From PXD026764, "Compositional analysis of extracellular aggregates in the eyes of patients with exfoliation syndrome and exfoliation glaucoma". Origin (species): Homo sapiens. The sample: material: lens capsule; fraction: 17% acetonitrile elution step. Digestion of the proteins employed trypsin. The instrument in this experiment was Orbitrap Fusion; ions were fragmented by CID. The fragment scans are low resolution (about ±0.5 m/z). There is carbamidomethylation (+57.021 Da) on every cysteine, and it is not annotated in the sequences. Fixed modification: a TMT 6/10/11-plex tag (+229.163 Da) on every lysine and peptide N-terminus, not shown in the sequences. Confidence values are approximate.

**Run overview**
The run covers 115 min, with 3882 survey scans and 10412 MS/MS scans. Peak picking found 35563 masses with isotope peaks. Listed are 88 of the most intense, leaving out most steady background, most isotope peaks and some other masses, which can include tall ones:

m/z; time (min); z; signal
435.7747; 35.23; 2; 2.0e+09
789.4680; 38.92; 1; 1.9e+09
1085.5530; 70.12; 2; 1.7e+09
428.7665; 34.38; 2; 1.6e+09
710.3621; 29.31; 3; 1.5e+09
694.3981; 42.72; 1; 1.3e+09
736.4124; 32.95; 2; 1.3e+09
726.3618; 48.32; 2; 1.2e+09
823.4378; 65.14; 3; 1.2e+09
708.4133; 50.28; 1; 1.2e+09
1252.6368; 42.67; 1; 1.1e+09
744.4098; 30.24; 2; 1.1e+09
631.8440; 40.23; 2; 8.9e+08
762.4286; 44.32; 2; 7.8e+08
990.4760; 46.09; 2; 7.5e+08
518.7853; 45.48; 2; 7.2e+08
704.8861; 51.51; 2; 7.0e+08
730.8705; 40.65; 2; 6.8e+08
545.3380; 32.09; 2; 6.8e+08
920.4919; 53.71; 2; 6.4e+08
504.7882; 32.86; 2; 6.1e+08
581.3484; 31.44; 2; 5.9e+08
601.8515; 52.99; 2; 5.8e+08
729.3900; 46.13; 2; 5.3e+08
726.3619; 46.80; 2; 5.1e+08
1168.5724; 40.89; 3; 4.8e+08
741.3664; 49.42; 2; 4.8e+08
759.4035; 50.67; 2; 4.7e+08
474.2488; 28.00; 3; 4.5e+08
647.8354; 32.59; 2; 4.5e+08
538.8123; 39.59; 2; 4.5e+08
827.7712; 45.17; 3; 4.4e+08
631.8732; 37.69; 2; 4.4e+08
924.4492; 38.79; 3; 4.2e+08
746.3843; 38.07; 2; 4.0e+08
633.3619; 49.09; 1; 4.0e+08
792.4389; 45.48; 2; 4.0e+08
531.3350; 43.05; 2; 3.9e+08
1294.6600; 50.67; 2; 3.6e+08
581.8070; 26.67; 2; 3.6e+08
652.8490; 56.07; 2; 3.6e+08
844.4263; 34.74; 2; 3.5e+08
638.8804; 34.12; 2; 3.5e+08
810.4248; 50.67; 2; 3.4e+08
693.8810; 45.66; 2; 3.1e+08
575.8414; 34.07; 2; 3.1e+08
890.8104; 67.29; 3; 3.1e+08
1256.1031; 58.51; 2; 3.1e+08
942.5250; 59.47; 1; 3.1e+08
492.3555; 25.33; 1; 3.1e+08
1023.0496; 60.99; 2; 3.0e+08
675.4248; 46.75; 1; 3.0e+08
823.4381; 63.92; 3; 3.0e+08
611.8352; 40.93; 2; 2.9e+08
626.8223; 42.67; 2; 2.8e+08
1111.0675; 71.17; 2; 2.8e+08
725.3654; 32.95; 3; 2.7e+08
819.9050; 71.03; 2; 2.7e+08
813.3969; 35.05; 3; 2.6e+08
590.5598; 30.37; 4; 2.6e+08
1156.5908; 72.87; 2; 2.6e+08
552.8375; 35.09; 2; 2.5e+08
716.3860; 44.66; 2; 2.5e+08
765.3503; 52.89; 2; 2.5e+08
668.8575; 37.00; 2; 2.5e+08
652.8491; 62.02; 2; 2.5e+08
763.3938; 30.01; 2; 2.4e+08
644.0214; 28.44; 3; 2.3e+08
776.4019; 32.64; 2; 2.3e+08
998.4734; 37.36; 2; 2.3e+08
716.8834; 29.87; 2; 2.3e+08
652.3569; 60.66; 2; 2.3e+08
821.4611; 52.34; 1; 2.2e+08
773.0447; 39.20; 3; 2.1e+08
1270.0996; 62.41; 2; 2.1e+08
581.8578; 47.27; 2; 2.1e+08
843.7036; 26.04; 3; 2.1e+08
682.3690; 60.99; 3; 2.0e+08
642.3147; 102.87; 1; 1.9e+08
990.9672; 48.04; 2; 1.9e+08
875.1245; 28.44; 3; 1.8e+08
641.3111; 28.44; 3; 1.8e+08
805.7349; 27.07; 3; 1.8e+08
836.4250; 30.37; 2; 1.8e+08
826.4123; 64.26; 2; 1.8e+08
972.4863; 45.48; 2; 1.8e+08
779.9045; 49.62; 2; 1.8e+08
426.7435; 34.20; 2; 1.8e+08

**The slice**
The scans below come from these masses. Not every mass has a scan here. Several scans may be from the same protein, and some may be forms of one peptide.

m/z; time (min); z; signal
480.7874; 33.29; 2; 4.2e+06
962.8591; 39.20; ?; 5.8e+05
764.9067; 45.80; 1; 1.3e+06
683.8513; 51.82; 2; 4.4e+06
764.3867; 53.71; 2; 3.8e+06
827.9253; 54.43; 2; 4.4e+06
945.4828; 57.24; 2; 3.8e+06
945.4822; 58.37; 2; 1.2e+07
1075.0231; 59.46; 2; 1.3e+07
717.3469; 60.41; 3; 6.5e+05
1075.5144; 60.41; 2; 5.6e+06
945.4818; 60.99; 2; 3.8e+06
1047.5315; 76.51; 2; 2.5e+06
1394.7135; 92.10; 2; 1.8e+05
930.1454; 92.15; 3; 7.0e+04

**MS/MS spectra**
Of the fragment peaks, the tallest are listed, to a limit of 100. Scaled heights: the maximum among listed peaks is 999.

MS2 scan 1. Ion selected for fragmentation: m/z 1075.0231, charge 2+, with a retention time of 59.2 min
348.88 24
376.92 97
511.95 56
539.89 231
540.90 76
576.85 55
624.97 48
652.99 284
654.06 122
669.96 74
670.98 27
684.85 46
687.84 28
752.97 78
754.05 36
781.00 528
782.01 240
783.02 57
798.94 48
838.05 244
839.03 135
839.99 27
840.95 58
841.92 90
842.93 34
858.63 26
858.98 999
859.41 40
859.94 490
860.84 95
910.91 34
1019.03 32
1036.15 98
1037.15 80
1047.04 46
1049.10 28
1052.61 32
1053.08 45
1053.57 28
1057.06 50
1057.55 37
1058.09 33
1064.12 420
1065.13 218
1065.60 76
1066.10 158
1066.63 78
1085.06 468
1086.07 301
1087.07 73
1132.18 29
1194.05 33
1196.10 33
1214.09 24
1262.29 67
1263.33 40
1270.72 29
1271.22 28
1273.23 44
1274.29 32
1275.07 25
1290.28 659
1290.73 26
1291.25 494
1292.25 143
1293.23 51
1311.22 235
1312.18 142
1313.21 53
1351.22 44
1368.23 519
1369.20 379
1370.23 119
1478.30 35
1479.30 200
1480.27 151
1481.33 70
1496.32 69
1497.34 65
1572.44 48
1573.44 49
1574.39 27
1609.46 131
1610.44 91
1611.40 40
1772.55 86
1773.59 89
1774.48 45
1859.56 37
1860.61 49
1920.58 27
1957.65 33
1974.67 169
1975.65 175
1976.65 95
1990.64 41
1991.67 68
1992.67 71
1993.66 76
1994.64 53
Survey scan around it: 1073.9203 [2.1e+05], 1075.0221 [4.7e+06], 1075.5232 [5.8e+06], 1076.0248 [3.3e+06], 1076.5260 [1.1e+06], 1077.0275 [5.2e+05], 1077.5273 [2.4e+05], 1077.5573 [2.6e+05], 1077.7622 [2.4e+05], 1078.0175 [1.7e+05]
Hits:
  FYLQGPEPEPGQGTEDR | secure, 99%
Annotation:
| m/z | ion |
|---|---|
| 576.85 | y5 |
| 858.98 | y8 |
| 1085.06 | y10 |
| 1214.09 | y11 |
| 1311.22 | y12 |
| 1368.23 | y13 |
| 1496.32 | y14 |
| 1609.46 | y15 |
| 1772.55 | y16 |
| 376.92 | b1 |
| 539.89 | b2 |
| 652.99 | b3 |
| 781.00 | b4 |
| 838.05 | b5 |
| 1064.12 | b7 |
| 1290.28 | b9 |
| 1572.44 | b12 |
| 1859.56 | b15 |
| 1974.67 | b16 |
| 687.84 | y6-NH3 |
| 840.95 | y8-H2O |
| 841.92 | y8-NH3 |
| 1196.10 | y11-H2O |
| 1351.22 | y13-NH3 |
| 1478.30 | y14-H2O |
| 1479.30 | y14-NH3 |
| 1273.23 | b9-NH3 |
| 1957.65 | b16-NH3 |
| 348.88 | a1 |
| 511.95 | a2 |
| 624.97 | a3 |
| 1036.15 | a7 |
| 1262.29 | a9 |
| 1065.60 | precursor-H2O++ |
| 540.90 | b2 isotope |
| 654.06 | b3 isotope |
| 782.01 | b4 isotope |
| 839.03 | b5 isotope |
| 842.93 | y8-NH3 isotope |
| 1065.13 | b7 isotope |
| 1086.07 | y10 isotope |
| 1274.29 | b9-NH3 isotope |
| 1312.18 | y12 isotope |
| 1369.20 | y13 isotope |
| 1480.27 | y14-NH3 isotope |
| 1497.34 | y14 isotope |
| 1573.44 | b12 isotope |
| 1610.44 | y15 isotope |
| 1773.59 | y16 isotope |
| 1860.61 | b15 isotope |
| 1975.65 | b16 isotope |

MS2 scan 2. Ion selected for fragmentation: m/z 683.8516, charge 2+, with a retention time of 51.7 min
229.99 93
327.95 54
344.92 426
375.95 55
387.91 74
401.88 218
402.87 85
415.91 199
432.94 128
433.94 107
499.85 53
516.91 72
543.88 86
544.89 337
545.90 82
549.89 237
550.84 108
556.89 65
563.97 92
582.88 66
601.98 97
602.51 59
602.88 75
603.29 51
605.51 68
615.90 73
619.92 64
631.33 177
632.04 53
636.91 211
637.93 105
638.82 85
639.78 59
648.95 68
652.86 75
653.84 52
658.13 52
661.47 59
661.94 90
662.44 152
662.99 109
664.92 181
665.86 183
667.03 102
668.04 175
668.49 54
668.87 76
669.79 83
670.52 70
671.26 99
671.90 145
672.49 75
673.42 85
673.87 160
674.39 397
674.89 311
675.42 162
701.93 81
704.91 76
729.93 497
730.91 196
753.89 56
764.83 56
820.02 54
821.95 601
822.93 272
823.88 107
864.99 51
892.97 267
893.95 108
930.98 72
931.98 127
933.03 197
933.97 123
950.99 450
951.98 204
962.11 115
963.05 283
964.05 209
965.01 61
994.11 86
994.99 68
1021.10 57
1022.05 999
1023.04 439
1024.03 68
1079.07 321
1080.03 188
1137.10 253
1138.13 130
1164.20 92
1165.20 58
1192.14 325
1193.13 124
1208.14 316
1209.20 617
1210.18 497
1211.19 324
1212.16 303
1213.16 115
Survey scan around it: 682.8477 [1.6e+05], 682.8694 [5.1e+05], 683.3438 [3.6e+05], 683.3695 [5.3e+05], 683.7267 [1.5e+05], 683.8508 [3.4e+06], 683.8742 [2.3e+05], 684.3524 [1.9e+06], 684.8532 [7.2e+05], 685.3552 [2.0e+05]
Hits:
  WQ[Deamidated]GQYEGLR | probable, 85%
  WQGQ[Deamidated]YEGLR | outside chance, 10%
The fragments leave the site open.
Annotation, assuming the first:
| m/z | ion |
|---|---|
| 344.92 | y3 |
| 636.91 | y5 |
| 821.95 | y7 |
| 950.99 | y8 |
| 415.91 | b1 |
| 544.89 | b2 |
| 601.98 | b3 |
| 729.93 | b4 |
| 892.97 | b5 |
| 1022.05 | b6 |
| 1079.07 | b7 |
| 1192.14 | b8 |
| 619.92 | y5-NH3 |
| 933.03 | y8-H2O |
| 387.91 | a1 |
| 516.91 | a2 |
| 864.99 | a5 |
| 994.11 | a6 |
| 1164.20 | a8 |
| 674.39 | precursor-H2O++ |
| 545.90 | b2 isotope |
| 637.93 | y5 isotope |
| 730.91 | b4 isotope |
| 822.93 | y7 isotope |
| 893.95 | b5 isotope |
| 933.97 | y8-H2O isotope |
| 951.98 | y8 isotope |
| 1023.04 | b6 isotope |
| 1080.03 | b7 isotope |
| 1193.13 | b8 isotope |

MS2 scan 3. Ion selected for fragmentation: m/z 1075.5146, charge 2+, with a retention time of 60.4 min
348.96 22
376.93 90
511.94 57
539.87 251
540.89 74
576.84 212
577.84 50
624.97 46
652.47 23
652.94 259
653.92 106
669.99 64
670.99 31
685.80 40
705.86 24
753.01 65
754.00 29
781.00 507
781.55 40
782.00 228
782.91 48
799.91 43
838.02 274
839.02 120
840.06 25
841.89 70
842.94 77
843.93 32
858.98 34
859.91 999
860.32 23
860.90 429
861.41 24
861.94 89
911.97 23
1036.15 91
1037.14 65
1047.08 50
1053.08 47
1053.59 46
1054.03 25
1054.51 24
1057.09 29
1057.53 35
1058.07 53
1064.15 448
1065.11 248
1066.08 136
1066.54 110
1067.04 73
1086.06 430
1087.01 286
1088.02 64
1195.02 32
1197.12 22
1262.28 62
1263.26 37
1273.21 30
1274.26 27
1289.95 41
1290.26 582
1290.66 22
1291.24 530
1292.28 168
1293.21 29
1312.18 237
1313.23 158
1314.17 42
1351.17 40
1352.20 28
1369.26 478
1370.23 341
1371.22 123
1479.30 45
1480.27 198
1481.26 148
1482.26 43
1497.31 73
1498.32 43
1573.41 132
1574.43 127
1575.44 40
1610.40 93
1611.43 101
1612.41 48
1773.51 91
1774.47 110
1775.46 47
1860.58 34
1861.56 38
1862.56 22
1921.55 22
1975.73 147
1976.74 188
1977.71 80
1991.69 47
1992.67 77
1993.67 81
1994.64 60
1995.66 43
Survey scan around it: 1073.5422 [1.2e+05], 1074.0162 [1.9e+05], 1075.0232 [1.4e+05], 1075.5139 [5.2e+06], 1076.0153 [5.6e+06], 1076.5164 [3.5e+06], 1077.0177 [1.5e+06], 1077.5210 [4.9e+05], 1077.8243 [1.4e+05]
Compared with scan 1, this peptide measures about 0.98 Da heavier. Shared peaks include scan 1's b1, b2, b3, b4, b5, b7, b9 and y5.
Hits:
  FYLQGPEPEPGQ[Deamidated]GTEDR | probable, 95%
Annotation:
| m/z | ion |
|---|---|
| 576.84 | y5 |
| 705.86 | y6 |
| 859.91 | y8 |
| 1086.06 | y10 |
| 1312.18 | y12 |
| 1369.26 | y13 |
| 1497.31 | y14 |
| 1610.40 | y15 |
| 1773.51 | y16 |
| 376.93 | b1 |
| 539.87 | b2 |
| 652.94 | b3 |
| 781.00 | b4 |
| 838.02 | b5 |
| 1064.15 | b7 |
| 1290.26 | b9 |
| 1573.41 | b12 |
| 1860.58 | b15 |
| 1975.73 | b16 |
| 841.89 | y8-H2O |
| 842.94 | y8-NH3 |
| 1197.12 | y11-H2O |
| 1351.17 | y13-H2O |
| 1479.30 | y14-H2O |
| 1480.27 | y14-NH3 |
| 1047.08 | b7-NH3 |
| 1273.21 | b9-NH3 |
| 348.96 | a1 |
| 511.94 | a2 |
| 624.97 | a3 |
| 753.01 | a4 |
| 1036.15 | a7 |
| 1262.28 | a9 |
| 540.89 | b2 isotope |
| 577.84 | y5 isotope |
| 653.92 | b3 isotope |
| 839.02 | b5 isotope |
| 843.93 | y8-NH3 isotope |
| 1065.11 | b7 isotope |
| 1087.01 | y10 isotope |
| 1274.26 | b9-NH3 isotope |
| 1313.23 | y12 isotope |
| 1370.23 | y13 isotope |
| 1481.26 | y14-NH3 isotope |
| 1498.32 | y14 isotope |
| 1574.43 | b12 isotope |
| 1611.43 | y15 isotope |
| 1774.47 | y16 isotope |
| 1861.56 | b15 isotope |
| 1976.74 | b16 isotope |

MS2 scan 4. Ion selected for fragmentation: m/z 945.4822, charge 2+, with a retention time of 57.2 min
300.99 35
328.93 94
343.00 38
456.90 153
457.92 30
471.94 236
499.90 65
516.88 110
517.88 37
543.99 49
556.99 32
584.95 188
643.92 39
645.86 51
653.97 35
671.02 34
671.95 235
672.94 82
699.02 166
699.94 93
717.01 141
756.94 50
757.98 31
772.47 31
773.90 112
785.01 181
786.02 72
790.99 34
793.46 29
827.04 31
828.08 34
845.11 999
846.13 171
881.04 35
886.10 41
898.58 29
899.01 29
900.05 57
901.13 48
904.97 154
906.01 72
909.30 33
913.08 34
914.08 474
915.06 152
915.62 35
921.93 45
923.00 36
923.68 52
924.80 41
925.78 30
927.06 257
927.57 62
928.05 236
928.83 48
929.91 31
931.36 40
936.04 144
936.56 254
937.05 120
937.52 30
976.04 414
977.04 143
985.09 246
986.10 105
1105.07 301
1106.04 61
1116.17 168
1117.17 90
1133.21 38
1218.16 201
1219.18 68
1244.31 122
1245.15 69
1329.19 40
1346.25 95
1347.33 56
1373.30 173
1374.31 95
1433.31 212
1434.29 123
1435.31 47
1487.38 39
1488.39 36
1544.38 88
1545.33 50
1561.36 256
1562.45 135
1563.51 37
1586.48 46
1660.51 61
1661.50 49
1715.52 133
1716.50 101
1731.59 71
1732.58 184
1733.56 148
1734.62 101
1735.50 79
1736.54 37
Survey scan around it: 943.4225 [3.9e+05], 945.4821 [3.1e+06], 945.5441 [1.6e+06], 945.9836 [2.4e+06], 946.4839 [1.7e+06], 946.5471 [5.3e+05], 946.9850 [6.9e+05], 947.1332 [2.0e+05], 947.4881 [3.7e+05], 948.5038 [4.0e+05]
Hits:
  VQSQLQ[Deamidated]AMQENVER | secure, 98%
Annotation:
| m/z | ion |
|---|---|
| 516.88 | y4 |
| 645.86 | y5 |
| 773.90 | y6 |
| 904.97 | y7 |
| 976.04 | y8 |
| 1105.07 | y9 |
| 1218.16 | y10 |
| 1346.25 | y11 |
| 1433.31 | y12 |
| 717.01 | y12++ |
| 1561.36 | y13 |
| 328.93 | b1 |
| 456.90 | b2 |
| 543.99 | b3 |
| 671.95 | b4 |
| 785.01 | b5 |
| 914.08 | b6 |
| 985.09 | b7 |
| 1116.17 | b8 |
| 1244.31 | b9 |
| 1373.30 | b10 |
| 1487.38 | b11 |
| 1586.48 | b12 |
| 1715.52 | b13 |
| 499.90 | y4-NH3 |
| 1329.19 | y11-NH3 |
| 1544.38 | y13-NH3 |
| 653.97 | b4-H2O |
| 300.99 | a1 |
| 643.92 | a4 |
| 886.10 | a6 |
| 936.04 | precursor-H2O++ |
| 457.92 | b2 isotope |
| 517.88 | y4 isotope |
| 672.94 | b4 isotope |
| 786.02 | b5 isotope |
| 906.01 | y7 isotope |
| 915.06 | b6 isotope |
| 977.04 | y8 isotope |
| 986.10 | b7 isotope |
| 1106.04 | y9 isotope |
| 1117.17 | b8 isotope |
| 1219.18 | y10 isotope |
| 1245.15 | b9 isotope |
| 1347.33 | y11 isotope |
| 1374.31 | b10 isotope |
| 1434.29 | y12 isotope |
| 1488.39 | b11 isotope |
| 1545.33 | y13-NH3 isotope |
| 1562.45 | y13 isotope |
| 1716.50 | b13 isotope |

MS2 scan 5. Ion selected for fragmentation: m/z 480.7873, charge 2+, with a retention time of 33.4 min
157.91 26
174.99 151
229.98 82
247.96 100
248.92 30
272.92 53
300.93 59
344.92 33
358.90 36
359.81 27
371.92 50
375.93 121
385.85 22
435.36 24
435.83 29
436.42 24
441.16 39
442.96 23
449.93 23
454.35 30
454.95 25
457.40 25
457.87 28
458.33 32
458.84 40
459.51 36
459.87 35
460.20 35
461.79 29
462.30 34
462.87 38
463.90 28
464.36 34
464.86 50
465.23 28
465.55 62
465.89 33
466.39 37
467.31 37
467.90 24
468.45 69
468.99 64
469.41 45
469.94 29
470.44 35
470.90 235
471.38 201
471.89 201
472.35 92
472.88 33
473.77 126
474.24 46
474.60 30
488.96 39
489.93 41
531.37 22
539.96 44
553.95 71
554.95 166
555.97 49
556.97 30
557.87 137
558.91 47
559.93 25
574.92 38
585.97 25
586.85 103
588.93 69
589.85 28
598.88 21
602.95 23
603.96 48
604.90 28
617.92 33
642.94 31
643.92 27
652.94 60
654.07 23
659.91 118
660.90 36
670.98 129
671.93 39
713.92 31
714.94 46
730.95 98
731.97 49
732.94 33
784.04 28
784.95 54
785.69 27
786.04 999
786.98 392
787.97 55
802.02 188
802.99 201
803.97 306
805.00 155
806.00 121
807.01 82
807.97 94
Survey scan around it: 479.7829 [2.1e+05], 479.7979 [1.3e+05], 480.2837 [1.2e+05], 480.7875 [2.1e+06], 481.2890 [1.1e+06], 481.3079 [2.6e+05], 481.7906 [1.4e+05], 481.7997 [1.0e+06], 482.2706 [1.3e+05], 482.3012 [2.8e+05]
Hits:
  AAVSLDR | probable, 95%
Annotation:
| m/z | ion |
|---|---|
| 174.99 | y1 |
| 489.93 | y4 |
| 588.93 | y5 |
| 659.91 | y6 |
| 300.93 | b1 |
| 371.92 | b2 |
| 470.90 | b3 |
| 557.87 | b4 |
| 670.98 | b5 |
| 786.04 | b6 |
| 539.96 | b4-H2O |
| 442.96 | a3 |
| 471.38 | precursor-H2O++ |
| 558.91 | b4 isotope |
| 589.85 | y5 isotope |
| 660.90 | y6 isotope |
| 671.93 | b5 isotope |
| 786.98 | b6 isotope |

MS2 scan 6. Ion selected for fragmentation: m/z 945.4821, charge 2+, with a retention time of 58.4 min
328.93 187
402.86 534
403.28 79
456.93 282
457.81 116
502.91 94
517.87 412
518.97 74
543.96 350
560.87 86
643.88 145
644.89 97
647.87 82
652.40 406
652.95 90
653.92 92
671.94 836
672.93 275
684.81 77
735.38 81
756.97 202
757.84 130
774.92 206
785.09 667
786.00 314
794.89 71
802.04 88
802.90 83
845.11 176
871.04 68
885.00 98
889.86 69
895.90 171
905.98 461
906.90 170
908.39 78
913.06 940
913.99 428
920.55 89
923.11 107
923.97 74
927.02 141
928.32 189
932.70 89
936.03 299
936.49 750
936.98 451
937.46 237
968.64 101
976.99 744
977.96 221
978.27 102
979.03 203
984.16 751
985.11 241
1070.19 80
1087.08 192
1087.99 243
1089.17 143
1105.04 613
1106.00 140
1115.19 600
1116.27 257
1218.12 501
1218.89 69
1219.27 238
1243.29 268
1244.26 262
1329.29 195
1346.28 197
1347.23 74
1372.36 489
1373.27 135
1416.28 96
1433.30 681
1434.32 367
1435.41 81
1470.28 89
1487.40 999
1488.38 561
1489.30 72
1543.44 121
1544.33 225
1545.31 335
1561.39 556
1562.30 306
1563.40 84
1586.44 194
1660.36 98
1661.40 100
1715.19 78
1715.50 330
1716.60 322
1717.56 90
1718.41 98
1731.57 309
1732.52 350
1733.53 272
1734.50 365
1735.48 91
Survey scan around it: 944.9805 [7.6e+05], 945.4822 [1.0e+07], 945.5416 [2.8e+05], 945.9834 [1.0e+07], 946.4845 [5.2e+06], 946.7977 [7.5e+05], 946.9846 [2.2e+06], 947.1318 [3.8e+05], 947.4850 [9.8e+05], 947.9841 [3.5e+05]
Same precursor as scan 4. A modification may sit on another residue here, which would move the fragments between the two sites. Shared peaks include scan 4's b11, b12, b13, y9, y10, y11, y12 and y13.
Hits:
  VQSQLQAMQEN[Deamidated]VER | probable, 90%
  VQSQLQAMQ[Deamidated]ENVER | outside chance, 5%
The fragments leave the site open.
Annotation, assuming the first:
| m/z | ion |
|---|---|
| 402.86 | y3 |
| 517.87 | y4 |
| 774.92 | y6 |
| 905.98 | y7 |
| 976.99 | y8 |
| 1105.04 | y9 |
| 1218.12 | y10 |
| 1346.28 | y11 |
| 1433.30 | y12 |
| 1561.39 | y13 |
| 328.93 | b1 |
| 456.93 | b2 |
| 543.96 | b3 |
| 671.94 | b4 |
| 785.09 | b5 |
| 913.06 | b6 |
| 984.16 | b7 |
| 1115.19 | b8 |
| 1243.29 | b9 |
| 1372.36 | b10 |
| 1487.40 | b11 |
| 1586.44 | b12 |
| 1715.50 | b13 |
| 756.97 | y6-H2O |
| 1087.08 | y9-H2O |
| 1329.29 | y11-NH3 |
| 1416.28 | y12-NH3 |
| 1544.33 | y13-NH3 |
| 653.92 | b4-H2O |
| 1470.28 | b11-NH3 |
| 936.49 | precursor-H2O++ |
| 457.81 | b2 isotope |
| 518.97 | y4 isotope |
| 672.93 | b4 isotope |
| 757.84 | y6-H2O isotope |
| 786.00 | b5 isotope |
| 906.90 | y7 isotope |
| 913.99 | b6 isotope |
| 977.96 | y8 isotope |
| 985.11 | b7 isotope |
| 1106.00 | y9 isotope |
| 1116.27 | b8 isotope |
| 1244.26 | b9 isotope |
| 1347.23 | y11 isotope |
| 1373.27 | b10 isotope |
| 1434.32 | y12 isotope |
| 1488.38 | b11 isotope |
| 1562.30 | y13 isotope |
| 1716.60 | b13 isotope |

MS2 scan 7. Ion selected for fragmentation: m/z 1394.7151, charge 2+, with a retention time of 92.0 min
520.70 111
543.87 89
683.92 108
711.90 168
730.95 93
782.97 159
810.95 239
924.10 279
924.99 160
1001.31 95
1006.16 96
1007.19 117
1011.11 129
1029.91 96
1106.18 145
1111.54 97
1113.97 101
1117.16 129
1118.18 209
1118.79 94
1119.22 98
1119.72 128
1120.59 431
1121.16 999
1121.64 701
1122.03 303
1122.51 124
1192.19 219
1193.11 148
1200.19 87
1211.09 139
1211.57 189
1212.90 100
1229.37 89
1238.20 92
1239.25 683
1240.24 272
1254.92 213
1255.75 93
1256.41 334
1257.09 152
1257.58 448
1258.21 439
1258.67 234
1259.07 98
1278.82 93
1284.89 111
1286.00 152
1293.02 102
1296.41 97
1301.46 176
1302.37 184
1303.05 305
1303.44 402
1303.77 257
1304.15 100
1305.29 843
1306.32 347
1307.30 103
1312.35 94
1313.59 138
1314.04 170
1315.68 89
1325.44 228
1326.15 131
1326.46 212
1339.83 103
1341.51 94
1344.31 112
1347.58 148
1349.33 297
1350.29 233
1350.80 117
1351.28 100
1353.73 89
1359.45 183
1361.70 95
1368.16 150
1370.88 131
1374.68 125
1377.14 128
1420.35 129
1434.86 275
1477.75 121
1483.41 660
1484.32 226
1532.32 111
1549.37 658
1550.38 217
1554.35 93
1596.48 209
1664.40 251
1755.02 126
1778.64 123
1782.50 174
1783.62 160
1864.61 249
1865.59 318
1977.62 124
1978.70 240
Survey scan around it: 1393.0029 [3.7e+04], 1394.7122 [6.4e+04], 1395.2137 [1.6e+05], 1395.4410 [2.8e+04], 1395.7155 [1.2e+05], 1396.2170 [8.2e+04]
Hits:
  GEAGPAVLSIDEDIGEQFAAVSLDR | secure, 99%
Annotation:
| m/z | ion |
|---|---|
| 730.95 | y7 |
| 1006.16 | y9 |
| 1192.19 | y11 |
| 1305.29 | y12 |
| 1420.35 | y13 |
| 1549.37 | y14 |
| 1664.40 | y15 |
| 1864.61 | y17 |
| 1977.62 | y18 |
| 543.87 | b4 |
| 711.90 | b6 |
| 810.95 | b7 |
| 924.10 | b8 |
| 1011.11 | b9 |
| 1239.25 | b11 |
| 1483.41 | b13 |
| 1596.48 | b14 |
| 1782.50 | b16 |
| 1117.16 | y10-H2O |
| 1118.18 | y10-NH3 |
| 1106.18 | b10-H2O |
| 924.99 | b8 isotope |
| 1193.11 | y11 isotope |
| 1240.24 | b11 isotope |
| 1306.32 | y12 isotope |
| 1484.32 | b13 isotope |
| 1550.38 | y14 isotope |
| 1783.62 | b16 isotope |
| 1865.59 | y17 isotope |

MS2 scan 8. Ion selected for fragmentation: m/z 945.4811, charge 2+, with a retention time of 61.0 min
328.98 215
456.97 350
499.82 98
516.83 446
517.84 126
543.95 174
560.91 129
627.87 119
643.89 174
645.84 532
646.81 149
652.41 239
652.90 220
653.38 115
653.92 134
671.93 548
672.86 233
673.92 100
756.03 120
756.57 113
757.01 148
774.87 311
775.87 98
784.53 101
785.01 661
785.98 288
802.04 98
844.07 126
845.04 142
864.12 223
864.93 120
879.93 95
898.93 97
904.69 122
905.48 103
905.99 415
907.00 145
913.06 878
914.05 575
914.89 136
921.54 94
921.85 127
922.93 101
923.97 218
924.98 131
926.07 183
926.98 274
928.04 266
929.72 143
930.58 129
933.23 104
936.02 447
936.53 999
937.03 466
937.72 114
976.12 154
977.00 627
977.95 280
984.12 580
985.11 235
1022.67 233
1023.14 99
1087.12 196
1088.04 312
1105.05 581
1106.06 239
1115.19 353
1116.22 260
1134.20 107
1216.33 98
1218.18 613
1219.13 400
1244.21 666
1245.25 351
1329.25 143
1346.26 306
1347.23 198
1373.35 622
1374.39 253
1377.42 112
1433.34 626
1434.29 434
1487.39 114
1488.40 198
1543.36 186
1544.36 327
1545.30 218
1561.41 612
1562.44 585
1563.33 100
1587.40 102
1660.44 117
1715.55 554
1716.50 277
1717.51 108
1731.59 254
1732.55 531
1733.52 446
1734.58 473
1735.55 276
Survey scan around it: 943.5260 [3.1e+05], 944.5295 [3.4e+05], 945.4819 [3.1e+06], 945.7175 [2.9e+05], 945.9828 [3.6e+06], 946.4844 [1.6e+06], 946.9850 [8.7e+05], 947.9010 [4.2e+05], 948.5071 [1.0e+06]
Hits:
  VQSQLQAMQ[Deamidated]ENVER | uncertain, 45%
  VQSQLQ[Deamidated]AMQENVER | uncertain, 45%
The fragments leave the site open.
Annotation, assuming the first:
| m/z | ion |
|---|---|
| 516.83 | y4 |
| 645.84 | y5 |
| 774.87 | y6 |
| 905.99 | y7 |
| 977.00 | y8 |
| 1105.05 | y9 |
| 1218.18 | y10 |
| 1346.26 | y11 |
| 1433.34 | y12 |
| 1561.41 | y13 |
| 456.97 | b2 |
| 543.95 | b3 |
| 671.93 | b4 |
| 785.01 | b5 |
| 913.06 | b6 |
| 984.12 | b7 |
| 1115.19 | b8 |
| 1244.21 | b9 |
| 1373.35 | b10 |
| 1487.39 | b11 |
| 1715.55 | b13 |
| 499.82 | y4-NH3 |
| 627.87 | y5-H2O |
| 1087.12 | y9-H2O |
| 1329.25 | y11-NH3 |
| 643.89 | a4 |
| 757.01 | a5 or y6-H2O |
| 936.53 | precursor-H2O++ |
| 937.03 | precursor-NH3++ |
| 517.84 | y4 isotope |
| 646.81 | y5 isotope |
| 672.86 | b4 isotope |
| 775.87 | y6 isotope |
| 785.98 | b5 isotope |
| 907.00 | y7 isotope |
| 914.05 | b6 isotope |
| 977.95 | y8 isotope |
| 985.11 | b7 isotope |
| 1106.06 | y9 isotope |
| 1116.22 | b8 isotope |
| 1219.13 | y10 isotope |
| 1245.25 | b9 isotope |
| 1347.23 | y11 isotope |
| 1374.39 | b10 isotope |
| 1434.29 | y12 isotope |
| 1562.44 | y13 isotope |
| 1716.50 | b13 isotope |

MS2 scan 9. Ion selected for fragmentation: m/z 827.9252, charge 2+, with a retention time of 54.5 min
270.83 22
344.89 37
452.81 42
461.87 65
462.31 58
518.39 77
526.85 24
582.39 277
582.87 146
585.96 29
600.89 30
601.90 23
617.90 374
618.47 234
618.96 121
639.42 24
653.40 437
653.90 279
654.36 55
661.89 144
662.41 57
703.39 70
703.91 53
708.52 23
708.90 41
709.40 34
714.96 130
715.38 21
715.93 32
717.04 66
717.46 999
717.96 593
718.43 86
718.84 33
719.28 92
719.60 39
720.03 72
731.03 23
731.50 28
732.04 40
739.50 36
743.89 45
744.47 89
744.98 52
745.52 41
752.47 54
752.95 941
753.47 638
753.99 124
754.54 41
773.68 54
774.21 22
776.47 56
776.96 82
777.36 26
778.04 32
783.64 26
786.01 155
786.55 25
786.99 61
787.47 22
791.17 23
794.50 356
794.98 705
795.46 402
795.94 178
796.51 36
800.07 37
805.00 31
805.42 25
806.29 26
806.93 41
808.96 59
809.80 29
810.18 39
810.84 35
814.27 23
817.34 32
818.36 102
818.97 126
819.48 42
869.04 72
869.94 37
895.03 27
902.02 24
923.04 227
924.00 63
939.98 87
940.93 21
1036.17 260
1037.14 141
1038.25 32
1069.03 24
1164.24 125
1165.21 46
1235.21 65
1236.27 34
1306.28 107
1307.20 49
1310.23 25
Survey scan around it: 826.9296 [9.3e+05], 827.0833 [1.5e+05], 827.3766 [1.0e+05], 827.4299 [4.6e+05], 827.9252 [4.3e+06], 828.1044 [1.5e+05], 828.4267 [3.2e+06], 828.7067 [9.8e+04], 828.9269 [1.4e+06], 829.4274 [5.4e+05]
Hits:
  DQLEAHIQAAQAM | secure, 99%
Annotation:
| m/z | ion |
|---|---|
| 732.04 | y7 |
| 869.04 | y8 |
| 939.98 | y9 |
| 1310.23 | y12 |
| 344.89 | b1 |
| 585.96 | b3 |
| 714.96 | b4 |
| 786.01 | b5 |
| 923.04 | b6 |
| 1036.17 | b7 |
| 1164.24 | b8 |
| 1235.21 | b9 |
| 617.90 | b9++ |
| 1306.28 | b10 |
| 653.40 | b10++ |
| 717.46 | b11++ |
| 752.95 | b12++ |
| 582.39 | b8++ or y11-H2O++ |
| 869.94 | y8 isotope |
| 924.00 | b6 isotope |
| 940.93 | y9 isotope |
| 1037.14 | b7 isotope |
| 1236.27 | b9 isotope |
| 1307.20 | b10 isotope |

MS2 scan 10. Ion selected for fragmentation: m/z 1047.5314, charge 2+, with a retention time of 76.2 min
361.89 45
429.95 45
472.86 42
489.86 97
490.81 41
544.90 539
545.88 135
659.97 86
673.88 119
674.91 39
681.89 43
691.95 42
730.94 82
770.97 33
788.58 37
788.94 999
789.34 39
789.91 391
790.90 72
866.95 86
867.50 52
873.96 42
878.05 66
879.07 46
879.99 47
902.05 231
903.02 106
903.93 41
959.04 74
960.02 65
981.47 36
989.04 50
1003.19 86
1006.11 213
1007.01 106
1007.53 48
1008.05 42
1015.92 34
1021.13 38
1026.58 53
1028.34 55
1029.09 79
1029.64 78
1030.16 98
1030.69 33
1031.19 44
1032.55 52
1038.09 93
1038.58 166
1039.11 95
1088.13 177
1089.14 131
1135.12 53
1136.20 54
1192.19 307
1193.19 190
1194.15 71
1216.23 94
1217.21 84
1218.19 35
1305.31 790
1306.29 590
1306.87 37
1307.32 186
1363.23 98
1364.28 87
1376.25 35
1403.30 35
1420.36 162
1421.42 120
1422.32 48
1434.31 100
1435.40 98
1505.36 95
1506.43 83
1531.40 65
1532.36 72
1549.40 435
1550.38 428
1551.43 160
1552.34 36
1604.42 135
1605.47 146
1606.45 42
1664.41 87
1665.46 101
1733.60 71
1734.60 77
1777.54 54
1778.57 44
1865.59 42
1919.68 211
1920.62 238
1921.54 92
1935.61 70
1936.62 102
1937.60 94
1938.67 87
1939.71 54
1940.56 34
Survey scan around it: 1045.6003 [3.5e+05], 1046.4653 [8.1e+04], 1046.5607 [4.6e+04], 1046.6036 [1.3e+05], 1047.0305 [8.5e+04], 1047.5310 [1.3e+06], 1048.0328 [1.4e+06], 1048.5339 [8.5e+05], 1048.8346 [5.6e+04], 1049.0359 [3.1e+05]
Compared with scan 7, this peptide measures about 694.37 Da lighter. The peaks in common include that scan's y7, y9, y11, y12, y13, y14 and y15. Shifted by that mass: that scan's b11 to 544.90 (b3 here), b13 to 788.94 (b5 here), b14 to 902.05 (b6 here), b16 to 1088.13 (b8 here).
Hits:
  SIDEDIGEQFAAVSLDR | secure, 99%
Annotation:
| m/z | ion |
|---|---|
| 489.86 | y4 |
| 659.97 | y6 |
| 730.94 | y7 |
| 878.05 | y8 |
| 1006.11 | y9 |
| 1135.12 | y10 |
| 1192.19 | y11 |
| 1305.31 | y12 |
| 1420.36 | y13 |
| 1549.40 | y14 |
| 1664.41 | y15 |
| 1777.54 | y16 |
| 429.95 | b2 |
| 544.90 | b3 |
| 673.88 | b4 |
| 788.94 | b5 |
| 902.05 | b6 |
| 959.04 | b7 |
| 1088.13 | b8 |
| 1216.23 | b9 |
| 1363.23 | b10 |
| 1434.31 | b11 |
| 1505.36 | b12 |
| 1604.42 | b13 |
| 1919.68 | b16 |
| 472.86 | y4-NH3 |
| 989.04 | y9-NH3 |
| 1403.30 | y13-NH3 |
| 1531.40 | y14-H2O |
| 1532.36 | y14-NH3 |
| 770.97 | b5-H2O |
| 1038.09 | precursor-H2O++ |
| 1039.11 | precursor-NH3++ |
| 490.81 | y4 isotope |
| 545.88 | b3 isotope |
| 674.91 | b4 isotope |
| 879.07 | y8 isotope |
| 903.02 | b6 isotope |
| 1007.01 | y9 isotope |
| 1089.14 | b8 isotope |
| 1193.19 | y11 isotope |
| 1217.21 | b9 isotope |
| 1306.29 | y12 isotope |
| 1364.28 | b10 isotope |
| 1421.42 | y13 isotope |
| 1435.40 | b11 isotope |
| 1506.43 | b12 isotope |
| 1550.38 | y14 isotope |
| 1605.47 | b13 isotope |
| 1665.46 | y15 isotope |
| 1778.57 | y16 isotope |
| 1920.62 | b16 isotope |

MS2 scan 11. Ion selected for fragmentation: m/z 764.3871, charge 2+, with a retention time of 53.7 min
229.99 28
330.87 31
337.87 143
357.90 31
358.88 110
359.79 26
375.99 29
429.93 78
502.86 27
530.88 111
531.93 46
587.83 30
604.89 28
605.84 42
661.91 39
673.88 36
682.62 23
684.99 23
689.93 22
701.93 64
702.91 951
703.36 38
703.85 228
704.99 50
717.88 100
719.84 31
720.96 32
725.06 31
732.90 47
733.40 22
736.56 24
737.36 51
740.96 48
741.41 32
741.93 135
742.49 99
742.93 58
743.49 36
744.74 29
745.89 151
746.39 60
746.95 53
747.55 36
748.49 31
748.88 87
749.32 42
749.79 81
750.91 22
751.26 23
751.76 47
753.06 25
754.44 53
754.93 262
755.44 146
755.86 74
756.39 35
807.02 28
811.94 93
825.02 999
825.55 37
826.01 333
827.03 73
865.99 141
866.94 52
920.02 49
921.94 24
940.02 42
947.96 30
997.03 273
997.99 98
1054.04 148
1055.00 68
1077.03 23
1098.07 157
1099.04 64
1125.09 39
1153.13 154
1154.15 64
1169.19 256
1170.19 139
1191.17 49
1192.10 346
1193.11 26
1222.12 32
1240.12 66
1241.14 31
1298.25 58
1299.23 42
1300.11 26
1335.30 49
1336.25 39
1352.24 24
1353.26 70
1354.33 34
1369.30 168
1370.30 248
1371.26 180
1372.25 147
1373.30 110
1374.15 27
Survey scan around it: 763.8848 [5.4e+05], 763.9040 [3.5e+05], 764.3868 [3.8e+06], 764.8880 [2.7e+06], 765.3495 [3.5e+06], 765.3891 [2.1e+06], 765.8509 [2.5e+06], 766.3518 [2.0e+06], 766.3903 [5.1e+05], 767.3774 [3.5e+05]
Hits:
  Q[Deamidated]ATGDYMGVSLR | secure, 99%
Annotation:
| m/z | ion |
|---|---|
| 661.91 | y6 |
| 825.02 | y7 |
| 940.02 | y8 |
| 1098.07 | y10 |
| 1169.19 | y11 |
| 358.88 | b1 |
| 429.93 | b2 |
| 702.91 | b5 |
| 865.99 | b6 |
| 1054.04 | b8 |
| 1153.13 | b9 |
| 1240.12 | b10 |
| 1353.26 | b11 |
| 357.90 | y3-NH3 |
| 807.02 | y7-H2O |
| 684.99 | b5-H2O |
| 1222.12 | b10-H2O |
| 1335.30 | b11-H2O |
| 330.87 | a1 |
| 502.86 | a3 |
| 530.88 | b3 or y5 |
| 997.03 | b7 or y9 |
| 754.93 | precursor-H2O++ |
| 359.79 | b1 isotope |
| 866.94 | b6 isotope |
| 1055.00 | b8 isotope |
| 1099.04 | y10 isotope |
| 1154.15 | b9 isotope |
| 1170.19 | y11 isotope |
| 1241.14 | b10 isotope |
| 1354.33 | b11 isotope |

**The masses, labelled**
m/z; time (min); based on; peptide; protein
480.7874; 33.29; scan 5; AAVSLDR; LAMA5 (or a close relative)
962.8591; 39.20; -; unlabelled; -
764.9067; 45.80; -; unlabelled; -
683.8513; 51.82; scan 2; WQ[Deamidated]GQYEGLR (site uncertain); LAMA5
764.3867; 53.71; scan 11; Q[Deamidated]ATGDYMGVSLR; LAMA5
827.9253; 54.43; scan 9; DQLEAHIQAAQAM; LAMA5
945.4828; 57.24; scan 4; VQSQLQ[Deamidated]AMQENVER; LAMA5
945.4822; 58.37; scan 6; VQSQLQAMQEN[Deamidated]VER (site uncertain); LAMA5
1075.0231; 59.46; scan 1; FYLQGPEPEPGQGTEDR; LAMA5
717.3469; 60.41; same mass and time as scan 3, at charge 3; FYLQGPEPEPGQ[Deamidated]GTEDR; LAMA5
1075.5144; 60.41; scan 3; FYLQGPEPEPGQ[Deamidated]GTEDR; LAMA5
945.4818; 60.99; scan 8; VQSQLQAMQ[Deamidated]ENVER (site uncertain); LAMA5
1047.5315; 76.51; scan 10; SIDEDIGEQFAAVSLDR; LAMA5
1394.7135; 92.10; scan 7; GEAGPAVLSIDEDIGEQFAAVSLDR; LAMA5
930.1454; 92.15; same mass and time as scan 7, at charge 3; GEAGPAVLSIDEDIGEQFAAVSLDR; LAMA5

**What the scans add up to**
- Scans 1, 2, 3, 4, 5, 6, 7, 8, 9, 10 and 11: 8 peptides of Laminin subunit alpha-5 (LAMA5, O15230). These scans cover residues 2605-2617, 2646-2668, 2764-2780, 2789-2800 and 2811-2835 of its 3695 residues. 1 of the peptides could also come from a close relative.